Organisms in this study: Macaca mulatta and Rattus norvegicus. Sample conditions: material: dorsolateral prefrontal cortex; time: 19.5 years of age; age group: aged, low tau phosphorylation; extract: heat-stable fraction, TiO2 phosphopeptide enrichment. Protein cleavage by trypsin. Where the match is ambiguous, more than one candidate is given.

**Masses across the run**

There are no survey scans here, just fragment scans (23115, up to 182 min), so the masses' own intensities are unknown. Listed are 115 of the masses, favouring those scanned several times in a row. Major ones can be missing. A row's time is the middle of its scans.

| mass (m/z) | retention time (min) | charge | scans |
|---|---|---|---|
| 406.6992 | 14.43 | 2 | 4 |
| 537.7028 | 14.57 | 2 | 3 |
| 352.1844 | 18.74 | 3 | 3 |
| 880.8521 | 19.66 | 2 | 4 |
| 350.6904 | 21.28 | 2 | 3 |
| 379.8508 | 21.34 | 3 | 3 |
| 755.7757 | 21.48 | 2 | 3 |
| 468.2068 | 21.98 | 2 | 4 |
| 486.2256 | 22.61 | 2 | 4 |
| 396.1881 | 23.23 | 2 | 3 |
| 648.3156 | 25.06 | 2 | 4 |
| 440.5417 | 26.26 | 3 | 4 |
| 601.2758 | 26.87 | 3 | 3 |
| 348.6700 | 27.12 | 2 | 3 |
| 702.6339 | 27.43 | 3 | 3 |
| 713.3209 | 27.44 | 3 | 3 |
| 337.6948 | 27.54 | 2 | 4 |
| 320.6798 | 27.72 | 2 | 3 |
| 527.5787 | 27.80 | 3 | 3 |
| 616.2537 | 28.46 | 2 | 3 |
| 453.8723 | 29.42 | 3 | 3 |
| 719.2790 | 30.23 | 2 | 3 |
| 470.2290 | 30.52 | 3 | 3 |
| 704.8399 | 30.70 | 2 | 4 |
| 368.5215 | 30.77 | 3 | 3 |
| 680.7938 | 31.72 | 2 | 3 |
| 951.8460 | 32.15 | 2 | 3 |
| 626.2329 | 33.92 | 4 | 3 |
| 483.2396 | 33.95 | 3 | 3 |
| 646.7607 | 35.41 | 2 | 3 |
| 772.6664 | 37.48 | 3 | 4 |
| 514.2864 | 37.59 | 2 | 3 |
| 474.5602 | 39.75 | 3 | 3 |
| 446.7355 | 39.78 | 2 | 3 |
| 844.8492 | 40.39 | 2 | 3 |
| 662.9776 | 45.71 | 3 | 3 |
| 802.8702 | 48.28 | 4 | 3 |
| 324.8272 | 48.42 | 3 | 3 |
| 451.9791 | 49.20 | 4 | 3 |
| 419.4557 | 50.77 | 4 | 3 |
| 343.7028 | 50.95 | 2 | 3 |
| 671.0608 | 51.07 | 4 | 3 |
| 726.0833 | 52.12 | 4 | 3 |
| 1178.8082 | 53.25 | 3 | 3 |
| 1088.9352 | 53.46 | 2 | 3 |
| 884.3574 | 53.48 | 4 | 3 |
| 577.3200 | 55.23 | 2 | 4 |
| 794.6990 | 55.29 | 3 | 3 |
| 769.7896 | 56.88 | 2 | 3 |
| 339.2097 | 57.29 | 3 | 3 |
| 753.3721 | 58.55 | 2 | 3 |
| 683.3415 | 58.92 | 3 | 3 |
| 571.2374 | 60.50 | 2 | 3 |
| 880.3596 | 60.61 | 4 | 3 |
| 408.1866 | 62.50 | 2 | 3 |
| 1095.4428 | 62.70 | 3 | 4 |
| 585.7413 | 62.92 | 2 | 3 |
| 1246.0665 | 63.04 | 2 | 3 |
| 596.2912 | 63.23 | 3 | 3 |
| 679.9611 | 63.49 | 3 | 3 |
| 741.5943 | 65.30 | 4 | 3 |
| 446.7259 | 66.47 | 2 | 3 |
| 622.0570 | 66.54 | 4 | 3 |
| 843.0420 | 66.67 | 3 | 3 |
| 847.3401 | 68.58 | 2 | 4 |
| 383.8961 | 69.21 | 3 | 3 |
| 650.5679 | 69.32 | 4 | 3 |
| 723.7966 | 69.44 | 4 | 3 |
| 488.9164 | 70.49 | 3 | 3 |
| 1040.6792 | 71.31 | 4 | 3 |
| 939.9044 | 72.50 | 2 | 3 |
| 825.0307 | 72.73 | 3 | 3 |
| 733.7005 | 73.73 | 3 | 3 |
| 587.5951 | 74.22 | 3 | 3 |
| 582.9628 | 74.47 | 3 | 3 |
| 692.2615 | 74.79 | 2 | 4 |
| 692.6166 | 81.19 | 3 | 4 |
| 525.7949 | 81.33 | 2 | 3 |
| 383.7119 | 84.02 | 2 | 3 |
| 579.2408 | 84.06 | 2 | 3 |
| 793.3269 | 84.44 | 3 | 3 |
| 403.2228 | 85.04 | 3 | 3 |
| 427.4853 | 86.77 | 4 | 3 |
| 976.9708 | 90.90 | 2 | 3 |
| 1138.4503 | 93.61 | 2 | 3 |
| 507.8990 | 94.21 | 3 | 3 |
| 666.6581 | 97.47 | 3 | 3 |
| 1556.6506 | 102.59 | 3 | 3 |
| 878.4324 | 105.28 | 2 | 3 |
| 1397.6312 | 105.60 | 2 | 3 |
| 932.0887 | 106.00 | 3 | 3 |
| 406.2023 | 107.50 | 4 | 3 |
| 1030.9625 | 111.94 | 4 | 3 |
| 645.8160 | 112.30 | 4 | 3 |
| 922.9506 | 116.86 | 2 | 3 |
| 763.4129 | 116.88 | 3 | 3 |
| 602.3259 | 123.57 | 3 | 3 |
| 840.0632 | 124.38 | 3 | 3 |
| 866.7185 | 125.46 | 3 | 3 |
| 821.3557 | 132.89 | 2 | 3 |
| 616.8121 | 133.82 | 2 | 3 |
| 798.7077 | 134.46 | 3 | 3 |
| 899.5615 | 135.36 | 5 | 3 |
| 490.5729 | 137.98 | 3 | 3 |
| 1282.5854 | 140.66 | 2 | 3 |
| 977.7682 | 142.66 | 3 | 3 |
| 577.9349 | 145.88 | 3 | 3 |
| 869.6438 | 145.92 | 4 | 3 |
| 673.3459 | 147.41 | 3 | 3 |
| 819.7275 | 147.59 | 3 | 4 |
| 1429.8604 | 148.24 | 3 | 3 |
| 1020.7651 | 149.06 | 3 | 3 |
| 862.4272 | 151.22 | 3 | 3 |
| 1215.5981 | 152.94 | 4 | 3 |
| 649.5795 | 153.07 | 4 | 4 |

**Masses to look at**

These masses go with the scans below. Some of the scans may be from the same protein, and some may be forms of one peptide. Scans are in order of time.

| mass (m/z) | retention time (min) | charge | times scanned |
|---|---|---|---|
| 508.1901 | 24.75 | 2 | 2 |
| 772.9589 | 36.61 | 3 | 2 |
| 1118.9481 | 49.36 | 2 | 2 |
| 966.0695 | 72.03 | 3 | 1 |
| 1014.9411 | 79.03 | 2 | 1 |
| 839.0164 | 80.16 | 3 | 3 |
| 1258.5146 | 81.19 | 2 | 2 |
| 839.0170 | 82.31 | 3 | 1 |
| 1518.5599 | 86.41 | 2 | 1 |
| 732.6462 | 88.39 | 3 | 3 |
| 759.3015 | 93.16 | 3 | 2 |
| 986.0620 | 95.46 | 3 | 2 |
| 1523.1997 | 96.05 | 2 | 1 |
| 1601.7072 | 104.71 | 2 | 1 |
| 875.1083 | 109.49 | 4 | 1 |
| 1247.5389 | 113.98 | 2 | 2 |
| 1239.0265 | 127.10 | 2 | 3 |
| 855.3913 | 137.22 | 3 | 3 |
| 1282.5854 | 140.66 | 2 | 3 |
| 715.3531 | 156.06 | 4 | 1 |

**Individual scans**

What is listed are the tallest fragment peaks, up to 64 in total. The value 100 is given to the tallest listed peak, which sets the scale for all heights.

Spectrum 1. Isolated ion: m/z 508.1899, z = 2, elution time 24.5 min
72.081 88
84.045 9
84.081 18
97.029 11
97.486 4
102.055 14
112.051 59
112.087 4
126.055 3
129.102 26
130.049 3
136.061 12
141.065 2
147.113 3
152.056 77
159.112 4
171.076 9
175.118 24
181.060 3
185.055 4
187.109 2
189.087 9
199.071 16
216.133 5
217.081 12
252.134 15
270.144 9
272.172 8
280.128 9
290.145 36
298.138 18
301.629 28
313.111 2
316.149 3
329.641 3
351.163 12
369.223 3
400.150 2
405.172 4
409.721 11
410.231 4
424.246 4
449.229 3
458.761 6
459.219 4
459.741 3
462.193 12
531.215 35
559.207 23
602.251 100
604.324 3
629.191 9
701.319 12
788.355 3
Possible identities:
* ESVAS(+79.97)GDDR (secure, 99%)
Ion assignments:
  175.118 y1 +R
  290.145 y2 +D
  405.172 y3 +D
  462.193 y4 +G
  629.191 y5 +S(+79.97)
  400.150 y7 2+ +VA
  217.081 b2 +ES
  316.149 b3 +V
  531.215 y5-H3PO4
  602.251 y6-H3PO4
  301.629 y6-H3PO4 2+
  701.319 y7-H3PO4
  351.163 y7-H3PO4 2+
  788.355 y8-H3PO4
  199.071 b2-H2O
  298.138 b3-H2O
  102.055 a1
  189.087 a2
  159.112 internal SV-CO
  187.109 internal SV
  72.081 imm(V)
  84.045 imm(E-H2O)
  112.087 imm(R-NH3)

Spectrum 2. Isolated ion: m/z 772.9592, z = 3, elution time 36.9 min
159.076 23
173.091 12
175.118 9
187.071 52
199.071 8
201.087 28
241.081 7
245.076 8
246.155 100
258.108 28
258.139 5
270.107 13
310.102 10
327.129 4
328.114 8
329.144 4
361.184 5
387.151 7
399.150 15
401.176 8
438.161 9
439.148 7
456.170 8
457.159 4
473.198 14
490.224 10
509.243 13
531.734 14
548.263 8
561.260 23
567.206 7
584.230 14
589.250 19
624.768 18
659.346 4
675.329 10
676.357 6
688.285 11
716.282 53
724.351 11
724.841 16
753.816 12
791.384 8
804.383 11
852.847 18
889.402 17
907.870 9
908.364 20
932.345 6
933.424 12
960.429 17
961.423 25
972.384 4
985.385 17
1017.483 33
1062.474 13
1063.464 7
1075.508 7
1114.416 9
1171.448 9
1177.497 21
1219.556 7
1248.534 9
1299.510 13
Possible identities:
* GEAEQS(+79.97)EEEADEEDKAEDAR (secure, 99%)
Ion assignments:
  175.118 y1 +R
  246.155 y2 +A
  361.184 y3 +D
  490.224 y4 +E
  561.260 y5 +A
  804.383 y7 +DK
  933.424 y8 +E
  1062.474 y9 +E
  531.734 y9 2+
  1177.497 y10 +D
  589.250 y10 2+
  1248.534 y11 +A
  624.768 y11 2+
  753.816 y13 2+ +EE
  187.071 b2 +GE
  258.108 b3 +A
  387.151 b4 +E
  473.198 y4-NH3
  852.847 y15-H3PO4 2+
  584.230 b6-H3PO4
  159.076 a2
  173.091 internal EA-CO
  201.087 internal EA
  245.076 internal DE
  329.144 internal AEQ
Probable co-eluting peptide: REDEGEPGDEGQPEDKGSQEK, charge 3, m/z 772.67; its peaks: b3 401.176, y5 548.263, y6 676.357, b6 716.282, y7 791.384, b9 985.385, y9 1017.483, b11 1171.448, b12 1299.510

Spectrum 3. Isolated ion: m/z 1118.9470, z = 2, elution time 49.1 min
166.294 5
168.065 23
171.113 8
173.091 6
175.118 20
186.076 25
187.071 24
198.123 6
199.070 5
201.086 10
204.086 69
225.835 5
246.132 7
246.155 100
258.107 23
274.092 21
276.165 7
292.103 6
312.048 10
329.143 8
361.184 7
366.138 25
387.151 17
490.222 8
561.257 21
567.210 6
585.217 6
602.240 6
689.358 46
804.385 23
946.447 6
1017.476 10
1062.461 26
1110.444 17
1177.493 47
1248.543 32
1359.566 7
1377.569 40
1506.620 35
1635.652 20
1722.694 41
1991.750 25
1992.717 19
Compared with scan 2, this peptide measures about 79.98 Da lighter. The peaks in common include that scan's y2, y3, y4, y5, y7, y9, y10 and y11.
Possible identities:
* GEAEQSEEEADEEDKAEDAR (secure, 99%)
Ion assignments:
  175.118 y1 +R
  246.155 y2 +A
  361.184 y3 +D
  490.222 y4 +E
  561.257 y5 +A
  689.358 y6 +K
  804.385 y7 +D
  1062.461 y9 +EE
  1177.493 y10 +D
  1248.543 y11 +A
  1377.569 y12 +E
  1506.620 y13 +E
  1635.652 y14 +E
  1722.694 y15 +S
  187.071 b2 +GE
  258.107 b3 +A
  387.151 b4 +E
  602.240 b6 +QS
  1991.750 b18
  1359.566 y12-H2O
  585.217 b6-NH3
  1110.444 precursor-NH3 2+
  173.091 internal EA-CO
  201.086 internal EA
  329.143 internal AEQ

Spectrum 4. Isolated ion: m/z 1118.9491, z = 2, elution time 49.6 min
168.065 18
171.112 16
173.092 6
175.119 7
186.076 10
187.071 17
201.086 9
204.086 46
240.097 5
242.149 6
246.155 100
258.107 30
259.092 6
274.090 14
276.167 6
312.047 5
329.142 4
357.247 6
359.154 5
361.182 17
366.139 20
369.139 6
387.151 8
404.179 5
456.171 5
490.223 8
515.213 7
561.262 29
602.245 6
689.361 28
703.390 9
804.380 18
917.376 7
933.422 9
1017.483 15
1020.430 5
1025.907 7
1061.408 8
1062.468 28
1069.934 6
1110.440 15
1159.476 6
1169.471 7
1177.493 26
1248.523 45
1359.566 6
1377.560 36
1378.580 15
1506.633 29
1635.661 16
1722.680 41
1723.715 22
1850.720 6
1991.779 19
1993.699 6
Same precursor as scan 3. Recurring here: that scan's y7, y9, y10, y11, y12, y13, y14 and y15.
Possible identities:
* GEAEQSEEEADEEDKAEDAR (secure, 99%)
Ion assignments:
  175.119 y1 +R
  246.155 y2 +A
  361.182 y3 +D
  490.223 y4 +E
  561.262 y5 +A
  689.361 y6 +K
  804.380 y7 +D
  933.422 y8 +E
  1062.468 y9 +E
  1177.493 y10 +D
  1248.523 y11 +A
  1377.560 y12 +E
  1506.633 y13 +E
  1635.661 y14 +E
  1722.680 y15 +S
  1850.720 y16 +Q
  1025.907 y18 2+ +AE
  187.071 b2 +GE
  258.107 b3 +A
  387.151 b4 +E
  515.213 b5 +Q
  602.245 b6 +S
  1991.779 b18
  1159.476 y10-H2O
  1359.566 y12-H2O
  917.376 y16-NH3 2+
  240.097 b3-H2O
  369.139 b4-H2O
  359.154 a4
  1110.440 precursor-NH3 2+
  173.092 internal EA-CO
  201.086 internal EA
  259.092 internal EE
  329.142 internal AEQ

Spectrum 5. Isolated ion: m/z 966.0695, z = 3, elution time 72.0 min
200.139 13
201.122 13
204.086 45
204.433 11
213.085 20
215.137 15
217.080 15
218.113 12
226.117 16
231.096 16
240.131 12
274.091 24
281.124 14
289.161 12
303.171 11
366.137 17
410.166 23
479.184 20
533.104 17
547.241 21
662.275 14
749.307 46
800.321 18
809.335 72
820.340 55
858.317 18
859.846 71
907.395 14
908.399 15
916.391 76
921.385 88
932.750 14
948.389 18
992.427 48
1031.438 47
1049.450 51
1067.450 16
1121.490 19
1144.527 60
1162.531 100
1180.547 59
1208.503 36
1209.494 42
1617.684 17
Possible identities:
* EPASSIHDETLPGGS(+79.97)ESEATASDEENR selected as M+1 (probable, 85%)
Ion assignments:
  289.161 y2 +NR
  547.241 y4 +EE
  662.275 y5 +D
  749.307 y6 +S
  820.340 y7 +A
  921.385 y8 +T
  992.427 y9 +A
  1121.490 y10 +E
  1208.503 y11 +S
  858.317 y16 2+
  1067.450 b10
  1180.547 b11 +L
  1617.684 y16-H3PO4
  809.335 y16-H3PO4 2+
  916.391 y18-H3PO4 2+
  948.389 b9-H2O
  1049.450 b10-H2O
  1162.531 b11-H2O
  201.122 internal SI
  213.085 internal ET-H2O
  215.137 internal TL
  217.080 internal ES
  231.096 internal ET

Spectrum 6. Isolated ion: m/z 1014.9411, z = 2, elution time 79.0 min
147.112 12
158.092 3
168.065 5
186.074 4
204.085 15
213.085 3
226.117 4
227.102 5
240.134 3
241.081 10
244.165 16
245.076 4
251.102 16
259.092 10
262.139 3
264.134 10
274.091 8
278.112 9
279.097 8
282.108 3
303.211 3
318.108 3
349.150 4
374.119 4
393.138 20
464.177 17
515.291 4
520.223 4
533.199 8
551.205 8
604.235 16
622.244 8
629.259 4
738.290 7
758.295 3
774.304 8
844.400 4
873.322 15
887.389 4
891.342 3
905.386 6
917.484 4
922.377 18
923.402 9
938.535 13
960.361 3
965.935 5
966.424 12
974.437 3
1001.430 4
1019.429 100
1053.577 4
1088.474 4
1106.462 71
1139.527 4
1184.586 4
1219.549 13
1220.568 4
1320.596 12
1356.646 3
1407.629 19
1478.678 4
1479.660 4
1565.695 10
Possible identities:
* DYNASASTISPPSSMEEDK (secure, 99%)
Ion assignments:
  147.112 y1 +K
  262.139 y2 +D
  520.223 y4 +EE
  738.290 y6 +SM
  922.377 y8 +PS
  1019.429 y9 +P
  1106.462 y10 +S
  1219.549 y11 +I
  1320.596 y12 +T
  1407.629 y13 +S
  1478.678 y14 +A
  1565.695 y15 +S
  279.097 b2 +DY
  393.138 b3 +N
  464.177 b4 +A
  551.205 b5 +S
  622.244 b6 +A
  923.402 b9 +STI
  1001.430 y9-H2O
  533.199 b5-H2O
  604.235 b6-H2O
  905.386 b9-H2O
  251.102 a2
  241.081 internal EE-H2O
  245.076 internal ED
  259.092 internal EE
  278.112 internal YN
  349.150 internal YNA
  374.119 internal EED
  629.259 internal PPSSME

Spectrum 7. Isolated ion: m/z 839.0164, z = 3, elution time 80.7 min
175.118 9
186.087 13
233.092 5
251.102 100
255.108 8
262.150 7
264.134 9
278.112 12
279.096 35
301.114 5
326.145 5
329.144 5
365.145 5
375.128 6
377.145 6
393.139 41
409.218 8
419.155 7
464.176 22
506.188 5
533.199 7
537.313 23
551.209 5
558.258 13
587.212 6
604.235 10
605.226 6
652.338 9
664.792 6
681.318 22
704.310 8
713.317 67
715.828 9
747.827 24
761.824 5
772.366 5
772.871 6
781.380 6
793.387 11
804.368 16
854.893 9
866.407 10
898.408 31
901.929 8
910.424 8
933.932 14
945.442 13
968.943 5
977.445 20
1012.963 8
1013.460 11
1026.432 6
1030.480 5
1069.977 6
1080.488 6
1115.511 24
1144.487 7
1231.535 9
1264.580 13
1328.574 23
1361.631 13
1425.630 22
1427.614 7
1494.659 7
Against scan 6, the neutral mass is about 486.16 Da heavier. Recurring here: scan 6's b2, b3, b4 and b5.
Possible identities:
* DYNASASTIS(+79.97)PPSSM(+15.99)EEDKFSR (secure, 99%)
Ion assignments:
  175.118 y1 +R
  262.150 y2 +S
  409.218 y3 +F
  537.313 y4 +K
  652.338 y5 +D
  781.380 y6 +E
  910.424 y7 +E
  1144.487 y9 +SM(+15.99)
  1328.574 y11 +PS
  664.792 y11 2+
  1425.630 y12 +P
  713.317 y12 2+
  1026.432 y18 2+
  279.096 b2 +DY
  393.139 b3 +N
  464.176 b4 +A
  551.209 b5 +S
  1080.488 y9-CH4SO
  1264.580 y11-CH4SO
  1361.631 y12-CH4SO
  681.318 y12-CH4SO 2+
  704.310 y12-H2O 2+
  1494.659 y13-H3PO4
  747.827 y13-H3PO4 2+
  804.368 y14-H3PO4 2+
  854.893 y15-H3PO4 2+
  898.408 y16-H3PO4 2+
  933.932 y17-H3PO4 2+
  977.445 y18-H3PO4 2+
  1012.963 y19-H3PO4 2+
  1069.977 y20-H3PO4 2+
  375.128 b3-H2O
  533.199 b5-H2O
  604.235 b6-H2O
  251.102 a2
  365.145 a3
  186.087 internal NA
  278.112 internal YN
  419.155 internal PSSM(+15.99)
  1013.460 y19-H3PO4 2+ iso1

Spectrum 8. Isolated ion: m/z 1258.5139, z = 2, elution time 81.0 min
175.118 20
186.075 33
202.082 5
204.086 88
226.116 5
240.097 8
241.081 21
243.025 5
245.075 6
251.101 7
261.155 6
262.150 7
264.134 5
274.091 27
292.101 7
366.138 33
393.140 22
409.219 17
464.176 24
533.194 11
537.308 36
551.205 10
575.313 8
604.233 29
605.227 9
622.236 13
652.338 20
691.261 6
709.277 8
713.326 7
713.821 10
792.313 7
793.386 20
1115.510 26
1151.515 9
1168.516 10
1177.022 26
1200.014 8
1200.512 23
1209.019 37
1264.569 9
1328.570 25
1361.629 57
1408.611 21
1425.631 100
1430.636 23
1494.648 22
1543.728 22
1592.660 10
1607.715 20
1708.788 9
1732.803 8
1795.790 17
Possible identities:
* DYNASASTIS(+79.97)PPSSM(+15.99)EEDKFSR selected as M+1 (probable, 90%)
* DYNASASTIS(+79.97)PP(+15.99)SSMEEDKFSR selected as M+1 (outside chance, 5%)
Ion assignments for the leading candidate:
  175.118 y1 +R
  262.150 y2 +S
  409.219 y3 +F
  537.308 y4 +K
  652.338 y5 +D
  1328.570 y11
  1425.631 y12 +P
  713.326 y12 2+
  1200.512 y21 2+
  393.140 b3 +DYN
  464.176 b4 +A
  551.205 b5 +S
  622.236 b6 +A
  709.277 b7 +S
  1264.569 y11-CH4SO
  1361.629 y12-CH4SO
  1408.611 y12-NH3
  1494.648 y13-H3PO4
  1607.715 y14-H3PO4
  1708.788 y15-H3PO4
  1795.790 y16-H3PO4
  1151.515 y21-H3PO4 2+
  533.194 b5-H2O
  604.233 b6-H2O
  605.227 b6-NH3
  691.261 b7-H2O
  792.313 b8-H2O
  251.101 a2
  1209.019 precursor-H3PO4 2+
  245.075 internal ED

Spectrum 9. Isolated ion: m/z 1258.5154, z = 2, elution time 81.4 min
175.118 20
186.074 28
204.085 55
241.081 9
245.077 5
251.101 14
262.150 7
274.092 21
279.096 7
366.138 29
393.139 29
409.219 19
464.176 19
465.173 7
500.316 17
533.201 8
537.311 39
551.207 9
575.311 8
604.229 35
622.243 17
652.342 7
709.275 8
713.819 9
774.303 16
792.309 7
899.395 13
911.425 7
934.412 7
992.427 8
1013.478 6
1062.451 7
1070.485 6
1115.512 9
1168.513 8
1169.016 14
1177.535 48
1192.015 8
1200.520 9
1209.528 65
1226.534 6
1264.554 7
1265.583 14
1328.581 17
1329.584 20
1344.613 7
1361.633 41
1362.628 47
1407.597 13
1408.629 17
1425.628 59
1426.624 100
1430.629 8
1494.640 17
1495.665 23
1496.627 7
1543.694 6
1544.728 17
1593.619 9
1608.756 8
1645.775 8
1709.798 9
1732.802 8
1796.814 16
Possible identities:
* DYNASASTIS(+79.97)PPSSM(+15.99)EEDKFSR selected as M+1 (probable, 95%)
Ion assignments:
  175.118 y1 +R
  262.150 y2 +S
  409.219 y3 +F
  537.311 y4 +K
  652.342 y5 +D
  1328.581 y11
  1425.628 y12 +P
  279.096 b2 +DY
  393.139 b3 +N
  464.176 b4 +A
  551.207 b5 +S
  622.243 b6 +A
  709.275 b7 +S
  1361.633 y12-CH4SO
  1494.640 y13-H3PO4
  533.201 b5-H2O
  604.229 b6-H2O
  792.309 b8-H2O
  992.427 b10-H3PO4
  251.101 a2
  1329.584 y11 iso1
  1362.628 y12-CH4SO iso1
  1426.624 y12 iso1

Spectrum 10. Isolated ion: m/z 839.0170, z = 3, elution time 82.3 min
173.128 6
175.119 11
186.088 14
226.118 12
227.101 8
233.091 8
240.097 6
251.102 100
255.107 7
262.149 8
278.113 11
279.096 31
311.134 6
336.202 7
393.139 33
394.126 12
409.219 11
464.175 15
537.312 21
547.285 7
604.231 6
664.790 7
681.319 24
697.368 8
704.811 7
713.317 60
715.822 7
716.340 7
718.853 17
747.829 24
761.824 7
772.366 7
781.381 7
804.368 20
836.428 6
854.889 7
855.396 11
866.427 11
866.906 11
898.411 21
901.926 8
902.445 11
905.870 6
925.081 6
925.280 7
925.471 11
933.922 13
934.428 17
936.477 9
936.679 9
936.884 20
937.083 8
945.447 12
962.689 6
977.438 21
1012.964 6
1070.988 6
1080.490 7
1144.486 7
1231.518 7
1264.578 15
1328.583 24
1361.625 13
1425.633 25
Same precursor as scan 7, but 2 min later. Recurring here: scan 7's y3, y4, y6, y9, y11, y11 2+, y12 and y12 2+.
Possible identities:
* DYNASASTIS(+79.97)PPSSM(+15.99)EEDKFSR (secure, 99%)
Ion assignments:
  175.119 y1 +R
  262.149 y2 +S
  409.219 y3 +F
  537.312 y4 +K
  781.381 y6 +ED
  1144.486 y9 +SM(+15.99)E
  1231.518 y10 +S
  1328.583 y11 +P
  664.790 y11 2+
  1425.633 y12 +P
  713.317 y12 2+
  279.096 b2 +DY
  393.139 b3 +N
  464.175 b4 +A
  1080.490 y9-CH4SO
  1264.578 y11-CH4SO
  1361.625 y12-CH4SO
  681.319 y12-CH4SO 2+
  704.811 y12-NH3 2+
  747.829 y13-H3PO4 2+
  804.368 y14-H3PO4 2+
  854.889 y15-H3PO4 2+
  898.411 y16-H3PO4 2+
  933.922 y17-H3PO4 2+
  977.438 y18-H3PO4 2+
  1012.964 y19-H3PO4 2+
  604.231 b6-H2O
  251.102 a2
  186.088 internal NA
  278.113 internal YN
  855.396 y15-H3PO4 2+ iso1
  934.428 y17-H3PO4 2+ iso1

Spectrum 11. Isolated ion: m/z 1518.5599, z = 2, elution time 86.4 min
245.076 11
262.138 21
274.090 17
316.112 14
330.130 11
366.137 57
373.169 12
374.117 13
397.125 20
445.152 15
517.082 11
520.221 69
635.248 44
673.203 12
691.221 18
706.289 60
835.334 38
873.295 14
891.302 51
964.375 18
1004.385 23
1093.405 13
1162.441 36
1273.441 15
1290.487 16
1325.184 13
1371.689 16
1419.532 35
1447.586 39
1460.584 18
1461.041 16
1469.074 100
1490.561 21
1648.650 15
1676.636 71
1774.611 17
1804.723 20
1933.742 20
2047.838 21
Possible identities:
* AEEDMDEAIEKGEAEQS(+79.97)EEEADEEDK selected as M+1 (secure, 99%)
Ion assignments:
  262.138 y2 +DK
  520.221 y4 +EE
  635.248 y5 +D
  706.289 y6 +A
  835.334 y7 +E
  964.375 y8 +E
  1093.405 y9 +E
  1774.611 y15
  330.130 b3 +AEE
  445.152 b4 +D
  691.221 b6 +MD
  891.302 b8 +EA
  1004.385 b9 +I
  1447.586 b13
  373.169 y3-H2O
  1162.441 y10-H3PO4
  1290.487 y11-H3PO4
  1419.532 y12-H3PO4
  1490.561 y13-H3PO4
  1676.636 y15-H3PO4
  1804.723 y16-H3PO4
  1933.742 y17-H3PO4
  673.203 b6-H2O
  873.295 b8-H2O
  1469.074 precursor-H3PO4 2+
  245.076 internal ED
  316.112 internal DEA
  374.117 internal EED

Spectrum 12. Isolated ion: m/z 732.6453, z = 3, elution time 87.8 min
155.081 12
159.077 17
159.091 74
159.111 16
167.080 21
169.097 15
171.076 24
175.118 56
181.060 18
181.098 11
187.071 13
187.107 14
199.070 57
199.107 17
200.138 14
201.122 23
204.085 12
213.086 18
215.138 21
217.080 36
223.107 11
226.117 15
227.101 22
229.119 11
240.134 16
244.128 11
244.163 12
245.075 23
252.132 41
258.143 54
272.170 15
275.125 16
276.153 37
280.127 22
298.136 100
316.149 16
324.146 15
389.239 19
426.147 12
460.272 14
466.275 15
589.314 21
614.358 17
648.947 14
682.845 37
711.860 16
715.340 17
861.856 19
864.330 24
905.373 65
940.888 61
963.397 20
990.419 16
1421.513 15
Possible identities:
* ESVASGDDRAEEDMDEALEK (uncertain, 45%)
* ESVASGDDRAEEDMDEAIEK (uncertain, 45%)
Ion assignments for the leading candidate:
  276.153 y2 +EK
  389.239 y3 +L
  460.272 y4 +A
  589.314 y5 +E
  861.856 y15 2+
  905.373 y16 2+ +S
  940.888 y17 2+ +A
  990.419 y18 2+ +V
  217.080 b2 +ES
  316.149 b3 +V
  258.143 y2-H2O
  199.070 b2-H2O
  298.136 b3-H2O

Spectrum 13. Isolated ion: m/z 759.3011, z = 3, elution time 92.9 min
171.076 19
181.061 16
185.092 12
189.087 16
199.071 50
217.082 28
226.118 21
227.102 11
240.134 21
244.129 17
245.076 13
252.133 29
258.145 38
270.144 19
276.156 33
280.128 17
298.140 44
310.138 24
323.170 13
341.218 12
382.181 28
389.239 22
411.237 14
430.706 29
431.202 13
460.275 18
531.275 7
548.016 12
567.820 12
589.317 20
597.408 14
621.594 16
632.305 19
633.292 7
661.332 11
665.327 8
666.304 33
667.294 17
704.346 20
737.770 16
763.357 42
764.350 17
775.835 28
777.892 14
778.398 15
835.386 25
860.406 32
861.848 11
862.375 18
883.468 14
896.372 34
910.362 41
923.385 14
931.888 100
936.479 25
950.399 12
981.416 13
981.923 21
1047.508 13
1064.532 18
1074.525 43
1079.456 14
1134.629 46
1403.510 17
Possible identities:
* ESVAS(+79.97)GDDRAEEDMDEALEK (uncertain, 50%)
* ESVAS(+79.97)GDDRAEEDMDEAIEK (uncertain, 50%)
Ion assignments for the leading candidate:
  276.156 y2 +EK
  389.239 y3 +L
  460.275 y4 +A
  589.317 y5 +E
  704.346 y6 +D
  835.386 y7 +M
  1079.456 y9 +ED
  775.835 y13 2+
  217.082 b2 +ES
  258.145 y2-H2O
  896.372 y16-H3PO4 2+
  931.888 y17-H3PO4 2+
  981.416 y18-H3PO4 2+
  199.071 b2-H2O
  298.140 b3-H2O
  189.087 a2
  981.923 y18-H3PO4 2+ iso1

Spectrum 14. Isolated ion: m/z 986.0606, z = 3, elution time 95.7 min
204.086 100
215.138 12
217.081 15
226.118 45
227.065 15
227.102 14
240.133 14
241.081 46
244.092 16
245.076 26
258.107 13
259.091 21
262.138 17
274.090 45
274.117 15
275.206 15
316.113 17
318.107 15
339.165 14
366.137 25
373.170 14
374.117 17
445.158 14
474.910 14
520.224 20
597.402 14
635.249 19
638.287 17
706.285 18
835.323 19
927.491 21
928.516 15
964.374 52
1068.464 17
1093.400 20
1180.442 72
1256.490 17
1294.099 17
Possible identities:
* AEEDMDEAIEKGEAEQSEEEADEEDK selected as M+1 (probable, 85%)
Ion assignments:
  262.138 y2 +DK
  520.224 y4 +EE
  635.249 y5 +D
  706.285 y6 +A
  835.323 y7 +E
  964.374 y8 +E
  1093.400 y9 +E
  1180.442 y10 +S
  1068.464 y19 2+
  445.158 b4
  373.170 y3-H2O
  258.107 internal GEA
  316.113 internal DEA
  374.117 internal EED

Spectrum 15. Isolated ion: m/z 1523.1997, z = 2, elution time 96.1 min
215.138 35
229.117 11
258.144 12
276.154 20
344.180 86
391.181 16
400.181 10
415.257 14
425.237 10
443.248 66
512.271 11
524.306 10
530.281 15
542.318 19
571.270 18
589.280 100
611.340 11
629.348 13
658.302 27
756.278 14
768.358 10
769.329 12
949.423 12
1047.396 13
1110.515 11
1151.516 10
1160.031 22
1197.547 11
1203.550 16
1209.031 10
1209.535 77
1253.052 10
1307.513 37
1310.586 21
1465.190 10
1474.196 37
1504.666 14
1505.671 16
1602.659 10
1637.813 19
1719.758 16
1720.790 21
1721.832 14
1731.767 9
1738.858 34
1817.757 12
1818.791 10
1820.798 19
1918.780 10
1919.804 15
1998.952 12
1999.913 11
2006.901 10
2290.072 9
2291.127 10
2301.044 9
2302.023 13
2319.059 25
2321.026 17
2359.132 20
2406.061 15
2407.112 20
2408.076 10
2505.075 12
Possible identities:
* TLEVVSPSQSVTGSAGHTPYYQS(+79.97)PTDEK (probable, 90%)
Ion assignments:
  276.154 y2 +EK
  391.181 y3 +D
  589.280 y5 +PT
  756.278 y6 +S(+79.97)
  1047.396 y8 +YQ
  1307.513 y10 +PY
  1918.780 y17
  215.138 b2 +TL
  344.180 b3 +E
  443.248 b4 +V
  542.318 b5 +V
  629.348 b6 +S
  1637.813 b17
  1738.858 b18 +T
  1998.952 b20 +PY
  2290.072 b22 +YQ
  258.144 y2-H2O
  571.270 y5-H2O
  658.302 y6-H3PO4
  949.423 y8-H3PO4
  1209.535 y10-H3PO4
  1310.586 y11-H3PO4
  1504.666 y13-H3PO4
  1719.758 y16-H3PO4
  1820.798 y17-H3PO4
  2006.901 y19-H3PO4
  2319.059 y22-H3PO4
  1160.031 y22-H3PO4 2+
  2406.061 y23-H3PO4
  1203.550 y23-H3PO4 2+
  425.237 b4-H2O
  524.306 b5-H2O
  611.340 b6-H2O
  1721.832 b18-NH3
  415.257 a4
  1474.196 precursor-H3PO4 2+
  229.117 internal EV
  400.181 internal SPSQ
  1505.671 y13-H3PO4 iso1

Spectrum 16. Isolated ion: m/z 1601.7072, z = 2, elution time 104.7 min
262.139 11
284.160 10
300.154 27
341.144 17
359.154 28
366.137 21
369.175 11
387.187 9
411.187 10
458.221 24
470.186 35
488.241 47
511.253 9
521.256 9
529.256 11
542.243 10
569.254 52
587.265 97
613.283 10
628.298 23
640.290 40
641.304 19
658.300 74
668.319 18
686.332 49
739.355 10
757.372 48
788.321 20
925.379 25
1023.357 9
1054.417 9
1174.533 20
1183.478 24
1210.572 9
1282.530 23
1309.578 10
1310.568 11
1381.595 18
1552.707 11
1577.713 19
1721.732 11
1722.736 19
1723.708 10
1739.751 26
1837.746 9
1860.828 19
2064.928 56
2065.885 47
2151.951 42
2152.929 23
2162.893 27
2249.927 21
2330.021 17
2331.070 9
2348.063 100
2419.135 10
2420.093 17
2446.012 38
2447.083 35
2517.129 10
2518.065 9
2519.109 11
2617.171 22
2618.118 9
Possible identities:
* VSAEAEVAPVSPEVTQEVVEEHC(+57.02)AS(+79.97)PEDK (secure, 99%)
Ion assignments:
  262.139 y2 +DK
  488.241 y4 +PE
  1023.357 y8
  1837.746 y15
  2162.893 y18 +PEV
  2249.927 y19 +S
  2446.012 y21 +PV
  387.187 b4
  458.221 b5 +A
  587.265 b6 +E
  686.332 b7 +V
  757.372 b8 +A
  628.298 y6-H3PO4
  788.321 y7-H3PO4
  925.379 y8-H3PO4
  1054.417 y9-H3PO4
  1183.478 y10-H3PO4
  1282.530 y11-H3PO4
  1381.595 y12-H3PO4
  1739.751 y15-H3PO4
  2064.928 y18-H3PO4
  2151.951 y19-H3PO4
  2348.063 y21-H3PO4
  1174.533 y21-H3PO4 2+
  2419.135 y22-H3PO4
  369.175 b4-H2O
  569.254 b6-H2O
  668.319 b7-H2O
  739.355 b8-H2O
  2617.171 b25-H3PO4
  1552.707 precursor-H3PO4 2+
  284.160 internal PVS
  300.154 internal AEV
  341.144 internal TQE-H2O
  359.154 internal TQE

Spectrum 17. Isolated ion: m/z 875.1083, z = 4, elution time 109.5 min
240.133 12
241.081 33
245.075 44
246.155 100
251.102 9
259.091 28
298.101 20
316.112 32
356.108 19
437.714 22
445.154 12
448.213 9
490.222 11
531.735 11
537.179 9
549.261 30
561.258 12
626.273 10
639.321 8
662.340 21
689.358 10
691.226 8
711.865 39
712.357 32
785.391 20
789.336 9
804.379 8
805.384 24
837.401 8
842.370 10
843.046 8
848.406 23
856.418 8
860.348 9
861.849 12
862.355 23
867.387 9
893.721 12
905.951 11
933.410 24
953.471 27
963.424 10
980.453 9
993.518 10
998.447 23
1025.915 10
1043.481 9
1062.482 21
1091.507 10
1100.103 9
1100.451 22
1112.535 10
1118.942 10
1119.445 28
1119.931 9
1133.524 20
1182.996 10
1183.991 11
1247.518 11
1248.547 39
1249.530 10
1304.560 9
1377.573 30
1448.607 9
Against scan 4, this peptide measures about 1260.52 Da heavier. The peaks in common include that scan's y5, y6, y7, y8, y9, y11, y12 and y18 2+.
Possible identities:
* AEEDMDEAIEKGEAEQSEEEADEEDKAEDAR (secure, 98%)
Ion assignments:
  246.155 y2 +AR
  490.222 y4 +ED
  561.258 y5 +A
  689.358 y6 +K
  804.379 y7 +D
  933.410 y8 +E
  1062.482 y9 +E
  531.735 y9 2+
  1248.547 y11 +AD
  1377.573 y12 +E
  861.849 y15 2+ +SEE
  1025.915 y18 2+ +AEQ
  1118.942 y20 2+ +GE
  1182.996 y21 2+ +K
  1247.518 y22 2+ +E
  445.154 b4
  691.226 b6 +MD
  298.101 internal DEA-H2O
  316.112 internal DEA
  862.355 y15 2+ iso1

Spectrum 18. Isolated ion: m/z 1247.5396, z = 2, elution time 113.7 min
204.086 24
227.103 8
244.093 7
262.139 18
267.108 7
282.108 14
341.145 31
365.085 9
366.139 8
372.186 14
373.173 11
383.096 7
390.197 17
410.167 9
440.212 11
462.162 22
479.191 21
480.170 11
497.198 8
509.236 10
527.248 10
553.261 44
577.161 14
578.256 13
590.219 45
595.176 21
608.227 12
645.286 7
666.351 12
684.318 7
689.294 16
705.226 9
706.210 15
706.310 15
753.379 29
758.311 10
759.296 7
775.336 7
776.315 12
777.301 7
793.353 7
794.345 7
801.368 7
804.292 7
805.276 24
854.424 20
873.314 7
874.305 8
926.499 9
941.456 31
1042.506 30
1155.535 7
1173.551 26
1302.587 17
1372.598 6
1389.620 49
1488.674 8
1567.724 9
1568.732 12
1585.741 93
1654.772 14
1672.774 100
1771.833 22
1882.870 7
Possible identities:
* QSS(+79.97)PDQVSPVSEMTSTSLYQDK (probable, 85%)
* QS(+79.97)SPDQVSPVSEMTSTSLYQDK (outside chance, 15%)
Ion assignments for the leading candidate:
  262.139 y2 +DK
  390.197 y3 +Q
  553.261 y4 +Y
  666.351 y5 +L
  753.379 y6 +S
  854.424 y7 +T
  941.456 y8 +S
  1042.506 y9 +T
  1173.551 y10 +M
  1302.587 y11 +E
  1389.620 y12 +S
  1585.741 y14 +PV
  1672.774 y15 +S
  1771.833 y16 +V
  383.096 b3 +QSS(+79.97)
  595.176 b5 +PD
  372.186 y3-H2O
  373.173 y3-NH3
  1155.535 y10-H2O
  1372.598 y12-NH3
  1567.724 y14-H2O
  1654.772 y15-H2O
  1882.870 y17-NH3
  365.085 b3-H2O
  497.198 b5-H3PO4
  577.161 b5-H2O
  705.226 b6-H2O
  706.210 b6-NH3
  804.292 b7-H2O
  805.276 b7-NH3
  244.093 internal DQ
  341.145 internal PDQ
  440.212 internal PDQV
  527.248 internal PDQVS
  645.286 internal PVSEMT
  1568.732 y14-H2O iso1

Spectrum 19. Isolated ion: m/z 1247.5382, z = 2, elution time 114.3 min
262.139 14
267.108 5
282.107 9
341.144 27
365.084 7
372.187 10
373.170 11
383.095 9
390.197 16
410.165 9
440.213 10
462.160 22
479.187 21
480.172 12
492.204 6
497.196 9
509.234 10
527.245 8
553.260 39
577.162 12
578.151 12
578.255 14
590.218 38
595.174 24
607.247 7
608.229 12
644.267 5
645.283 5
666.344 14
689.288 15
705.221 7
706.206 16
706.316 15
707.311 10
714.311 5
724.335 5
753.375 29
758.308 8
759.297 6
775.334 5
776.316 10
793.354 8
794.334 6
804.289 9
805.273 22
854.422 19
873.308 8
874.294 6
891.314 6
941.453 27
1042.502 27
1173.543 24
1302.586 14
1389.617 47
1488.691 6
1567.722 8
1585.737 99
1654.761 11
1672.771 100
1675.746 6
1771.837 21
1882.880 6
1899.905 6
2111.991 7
Same precursor as scan 18. The peaks in common include that scan's y8, y9, y10, y11, y12, y14, y15 and y16.
Possible identities:
* QSS(+79.97)PDQVSPVSEMTSTSLYQDK (favoured, 80%)
* QS(+79.97)SPDQVSPVSEMTSTSLYQDK (outside chance, 20%)
Ion assignments for the leading candidate:
  262.139 y2 +DK
  390.197 y3 +Q
  553.260 y4 +Y
  666.344 y5 +L
  753.375 y6 +S
  854.422 y7 +T
  941.453 y8 +S
  1042.502 y9 +T
  1173.543 y10 +M
  1302.586 y11 +E
  1389.617 y12 +S
  1488.691 y13 +V
  1585.737 y14 +P
  1672.771 y15 +S
  1771.837 y16 +V
  1899.905 y17 +Q
  2111.991 y19 +PD
  383.095 b3 +QSS(+79.97)
  595.174 b5 +PD
  372.187 y3-H2O
  373.170 y3-NH3
  1567.722 y14-H2O
  1654.761 y15-H2O
  1882.880 y17-NH3
  365.084 b3-H2O
  497.196 b5-H3PO4
  577.162 b5-H2O
  578.151 b5-NH3
  705.221 b6-H2O
  706.206 b6-NH3
  804.289 b7-H2O
  805.273 b7-NH3
  891.314 b8-H2O
  341.144 internal PDQ
  440.213 internal PDQV
  527.245 internal PDQVS

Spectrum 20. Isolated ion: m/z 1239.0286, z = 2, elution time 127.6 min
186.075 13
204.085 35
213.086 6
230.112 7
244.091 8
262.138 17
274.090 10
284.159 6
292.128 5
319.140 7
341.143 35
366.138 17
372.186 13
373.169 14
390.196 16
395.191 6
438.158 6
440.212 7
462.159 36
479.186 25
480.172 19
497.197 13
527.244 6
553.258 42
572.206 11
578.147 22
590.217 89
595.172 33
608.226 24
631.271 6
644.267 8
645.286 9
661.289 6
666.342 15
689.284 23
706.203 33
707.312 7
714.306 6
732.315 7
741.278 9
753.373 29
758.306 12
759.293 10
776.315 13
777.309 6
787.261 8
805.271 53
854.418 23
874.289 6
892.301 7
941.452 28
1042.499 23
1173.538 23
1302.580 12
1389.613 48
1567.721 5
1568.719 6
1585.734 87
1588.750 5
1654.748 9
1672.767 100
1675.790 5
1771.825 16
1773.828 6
Relative to scan 18, this peptide measures about 17.02 Da lighter. Shared peaks include that scan's y8, y9, y10, y11, y12, y14, y15 and y16. Shifted by that mass: scan 18's b5 to 578.147.
Possible identities:
* (-17.03)-QSS(+79.97)PDQVSPVSEMTSTSLYQDK (favoured, 75%)
* (-17.03)-QS(+79.97)SPDQVSPVSEMTSTSLYQDK (outside chance, 20%)
Ion assignments for the leading candidate:
  262.138 y2 +DK
  390.196 y3 +Q
  553.258 y4 +Y
  666.342 y5 +L
  753.373 y6 +S
  854.418 y7 +T
  941.452 y8 +S
  1042.499 y9 +T
  1173.538 y10 +M
  1302.580 y11 +E
  1389.613 y12 +S
  1585.734 y14 +PV
  1672.767 y15 +S
  1771.825 y16 +V
  578.147 b5
  706.203 b6 +Q
  805.271 b7 +V
  892.301 b8 +S
  372.186 y3-H2O
  373.169 y3-NH3
  1567.721 y14-H2O
  1568.719 y14-NH3
  1654.748 y15-H2O
  480.172 b5-H3PO4
  608.226 b6-H3PO4
  787.261 b7-H2O
  874.289 b8-H2O
  213.086 internal PD
  244.091 internal DQ
  284.159 internal VSP
  292.128 internal YQ
  341.143 internal PDQ
  440.212 internal PDQV
  527.244 internal PDQVS
  645.286 internal PVSEMT

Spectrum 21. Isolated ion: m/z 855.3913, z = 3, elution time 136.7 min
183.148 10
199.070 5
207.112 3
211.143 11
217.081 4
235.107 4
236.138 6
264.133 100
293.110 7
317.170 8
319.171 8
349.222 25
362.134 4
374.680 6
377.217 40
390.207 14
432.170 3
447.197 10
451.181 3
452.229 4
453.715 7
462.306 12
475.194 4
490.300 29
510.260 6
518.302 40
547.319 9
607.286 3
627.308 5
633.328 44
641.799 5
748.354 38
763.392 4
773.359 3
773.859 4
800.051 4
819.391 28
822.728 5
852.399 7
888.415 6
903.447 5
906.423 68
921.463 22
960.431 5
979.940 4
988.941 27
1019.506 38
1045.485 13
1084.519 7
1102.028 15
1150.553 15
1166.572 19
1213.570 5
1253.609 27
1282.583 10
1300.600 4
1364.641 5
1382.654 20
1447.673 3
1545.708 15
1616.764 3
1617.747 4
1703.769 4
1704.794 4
Possible identities:
* S(+79.97)PPLIGSESAYESFLSADDKASGR (secure, 99%)
Ion assignments:
  319.171 y3 +SGR
  390.207 y4 +A
  518.302 y5 +K
  633.328 y6 +D
  317.170 y6 2+
  748.354 y7 +D
  374.680 y7 2+
  819.391 y8 +A
  906.423 y9 +S
  453.715 y9 2+
  1019.506 y10 +L
  510.260 y10 2+
  1166.572 y11 +F
  1253.609 y12 +S
  627.308 y12 2+
  1382.654 y13 +E
  1545.708 y14 +Y
  773.359 y14 2+
  1616.764 y15 +A
  1703.769 y16 +S
  852.399 y16 2+
  960.431 y18 2+ +SE
  988.941 y19 2+ +G
  1045.485 y20 2+ +I
  1102.028 y21 2+ +L
  1150.553 y22 2+ +P
  475.194 b4
  888.415 y9-H2O
  1364.641 y13-H2O
  979.940 y19-H2O 2+
  264.133 b3-H3PO4
  377.217 b4-H3PO4
  490.300 b5-H3PO4
  547.319 b6-H3PO4
  763.392 b8-H3PO4
  921.463 b10-H3PO4
  1084.519 b11-H3PO4
  1213.570 b12-H3PO4
  1300.600 b13-H3PO4
  1447.673 b14-H3PO4
  447.197 a4
  822.728 precursor-H3PO4 3+
  1282.583 precursor 2+
  183.148 internal PL-CO
  199.070 internal SE-H2O
  207.112 internal AY-CO
  211.143 internal PL
  217.081 internal SE
  235.107 internal AY
  293.110 internal YE
  451.181 internal ESAY
  773.859 y14 2+ iso1

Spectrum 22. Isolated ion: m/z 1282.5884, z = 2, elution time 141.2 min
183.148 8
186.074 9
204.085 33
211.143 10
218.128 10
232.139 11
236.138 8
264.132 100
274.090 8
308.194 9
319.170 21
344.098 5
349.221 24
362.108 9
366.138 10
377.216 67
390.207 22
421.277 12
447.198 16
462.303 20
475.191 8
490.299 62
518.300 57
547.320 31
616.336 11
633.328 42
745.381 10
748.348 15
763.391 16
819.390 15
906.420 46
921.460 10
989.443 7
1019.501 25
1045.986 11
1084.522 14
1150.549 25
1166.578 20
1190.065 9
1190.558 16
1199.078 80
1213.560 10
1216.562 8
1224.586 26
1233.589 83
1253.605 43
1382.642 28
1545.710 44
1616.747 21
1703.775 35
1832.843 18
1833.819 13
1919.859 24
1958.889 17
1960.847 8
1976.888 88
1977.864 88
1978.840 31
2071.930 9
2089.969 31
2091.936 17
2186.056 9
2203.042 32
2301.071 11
Same neutral mass as scan 21, at another charge, but 4 min later. The peaks in common include scan 21's y10, y11, y12, y13, y14, y15, y16 and y22 2+.
Possible identities:
* S(+79.97)PPLIGSESAYESFLSADDKASGR (probable, 90%)
Ion assignments:
  232.139 y2 +GR
  319.170 y3 +S
  390.207 y4 +A
  518.300 y5 +K
  633.328 y6 +D
  748.348 y7 +D
  819.390 y8 +A
  906.420 y9 +S
  1019.501 y10 +L
  1166.578 y11 +F
  1253.605 y12 +S
  1382.642 y13 +E
  1545.710 y14 +Y
  1616.747 y15 +A
  1703.775 y16 +S
  1919.859 y18 +SE
  1976.888 y19 +G
  2089.969 y20 +I
  2203.042 y21 +L
  1150.549 y22 2+ +P
  1199.078 y23 2+ +P
  362.108 b3 +S(+79.97)PP
  475.191 b4 +L
  2071.930 y20-H2O
  1190.065 y23-H2O 2+
  1190.558 y23-NH3 2+
  264.132 b3-H3PO4
  344.098 b3-H2O
  377.216 b4-H3PO4
  490.299 b5-H3PO4
  547.320 b6-H3PO4
  763.391 b8-H3PO4
  921.460 b10-H3PO4
  1084.522 b11-H3PO4
  1213.560 b12-H3PO4
  447.198 a4
  1233.589 precursor-H3PO4 2+
  183.148 internal PL-CO
  211.143 internal PL
  308.194 internal PPL
  421.277 internal PPLI

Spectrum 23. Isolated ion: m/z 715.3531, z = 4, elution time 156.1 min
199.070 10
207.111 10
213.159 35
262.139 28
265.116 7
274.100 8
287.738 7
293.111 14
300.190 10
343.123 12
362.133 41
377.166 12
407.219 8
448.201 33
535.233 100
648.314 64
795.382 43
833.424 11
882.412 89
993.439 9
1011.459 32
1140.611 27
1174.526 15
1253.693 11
Possible identities:
* VLSPLRS(+79.97)PPLIGSESAYESFLSADDK (probable, 85%)
* VLS(+79.97)PLRSPPLIGSESAYESFLSADDK (outside chance, 15%)
Ion assignments for the leading candidate:
  262.139 y2 +DK
  377.166 y3 +D
  448.201 y4 +A
  535.233 y5 +S
  648.314 y6 +L
  795.382 y7 +F
  882.412 y8 +S
  1011.459 y9 +E
  1174.526 y10 +Y
  213.159 b2 +VL
  300.190 b3 +S
  833.424 b7
  1140.611 b10 +PPL
  1253.693 b11 +I
  993.439 y9-H2O
  265.116 internal YE-CO
  274.100 internal GSE
  293.111 internal YE

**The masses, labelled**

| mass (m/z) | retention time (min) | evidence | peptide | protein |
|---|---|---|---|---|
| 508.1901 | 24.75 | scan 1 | ESVAS(+79.97)GDDR | Microtubule-associated protein 1B (G7MU92) |
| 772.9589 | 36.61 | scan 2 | GEAEQS(+79.97)EEEADEEDKAEDAR | Microtubule-associated protein 1B (G7MU92) |
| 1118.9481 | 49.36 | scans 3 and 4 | GEAEQSEEEADEEDKAEDAR | Microtubule-associated protein 1B (G7MU92) |
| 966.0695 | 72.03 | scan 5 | EPASSIHDETLPGGS(+79.97)ESEATASDEENR selected as M+1 | Microtubule-associated protein 1B (G7MU92) |
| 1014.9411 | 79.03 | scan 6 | DYNASASTISPPSSMEEDK | Microtubule-associated protein 1B (G7MU92) |
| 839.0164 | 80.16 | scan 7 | DYNASASTIS(+79.97)PPSSM(+15.99)EEDKFSR | Microtubule-associated protein 1B (G7MU92) |
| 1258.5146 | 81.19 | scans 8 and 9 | DYNASASTIS(+79.97)PPSSM(+15.99)EEDKFSR selected as M+1 | Microtubule-associated protein 1B (G7MU92) |
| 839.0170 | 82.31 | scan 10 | DYNASASTIS(+79.97)PPSSM(+15.99)EEDKFSR | Microtubule-associated protein 1B (G7MU92) |
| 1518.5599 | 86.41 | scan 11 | AEEDMDEAIEKGEAEQS(+79.97)EEEADEEDK selected as M+1 | Microtubule-associated protein 1B (G7MU92) |
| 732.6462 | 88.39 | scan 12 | ESVASGDDRAEEDMDEALEK (I or L uncertain) | Microtubule-associated protein 1B (G7MU92) |
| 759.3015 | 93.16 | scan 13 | ESVAS(+79.97)GDDRAEEDMDEALEK (I or L uncertain) | Microtubule-associated protein 1B (G7MU92) |
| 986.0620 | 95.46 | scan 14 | AEEDMDEAIEKGEAEQSEEEADEEDK selected as M+1 | Microtubule-associated protein 1B (G7MU92) |
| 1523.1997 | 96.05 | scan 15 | TLEVVSPSQSVTGSAGHTPYYQS(+79.97)PTDEK | Microtubule-associated protein 1B (G7MU92) |
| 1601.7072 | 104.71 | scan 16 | VSAEAEVAPVSPEVTQEVVEEHC(+57.02)AS(+79.97)PEDK | Microtubule-associated protein 1B (G7MU92) |
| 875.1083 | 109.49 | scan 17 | AEEDMDEAIEKGEAEQSEEEADEEDKAEDAR | Microtubule-associated protein 1B (G7MU92) |
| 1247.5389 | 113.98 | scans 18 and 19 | QSS(+79.97)PDQVSPVSEMTSTSLYQDK (site uncertain) | Microtubule-associated protein 1B (G7MU92) |
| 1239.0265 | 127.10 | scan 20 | (-17.03)-QSS(+79.97)PDQVSPVSEMTSTSLYQDK (site uncertain) | Microtubule-associated protein 1B (G7MU92) |
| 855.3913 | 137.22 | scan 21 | S(+79.97)PPLIGSESAYESFLSADDKASGR | Microtubule-associated protein 1B (G7MU92) |
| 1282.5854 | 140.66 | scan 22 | S(+79.97)PPLIGSESAYESFLSADDKASGR | Microtubule-associated protein 1B (G7MU92) |
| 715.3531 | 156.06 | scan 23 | VLSPLRS(+79.97)PPLIGSESAYESFLSADDK (site uncertain) | Microtubule-associated protein 1B (G7MU92) |

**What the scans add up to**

- Scans 1, 2, 3, 4, 5, 6, 7, 8, 9, 10, 11, 12, 13, 14, 15, 16, 17, 18, 19, 20, 21, 22 and 23: 13 peptides of Microtubule-associated protein 1B (EGK_16567, G7MU92). These scans cover residues 991-1030, 1080-1106, 1199-1220, 1288-1344, 1394-1423 and 1436-1457 of its 2468 residues.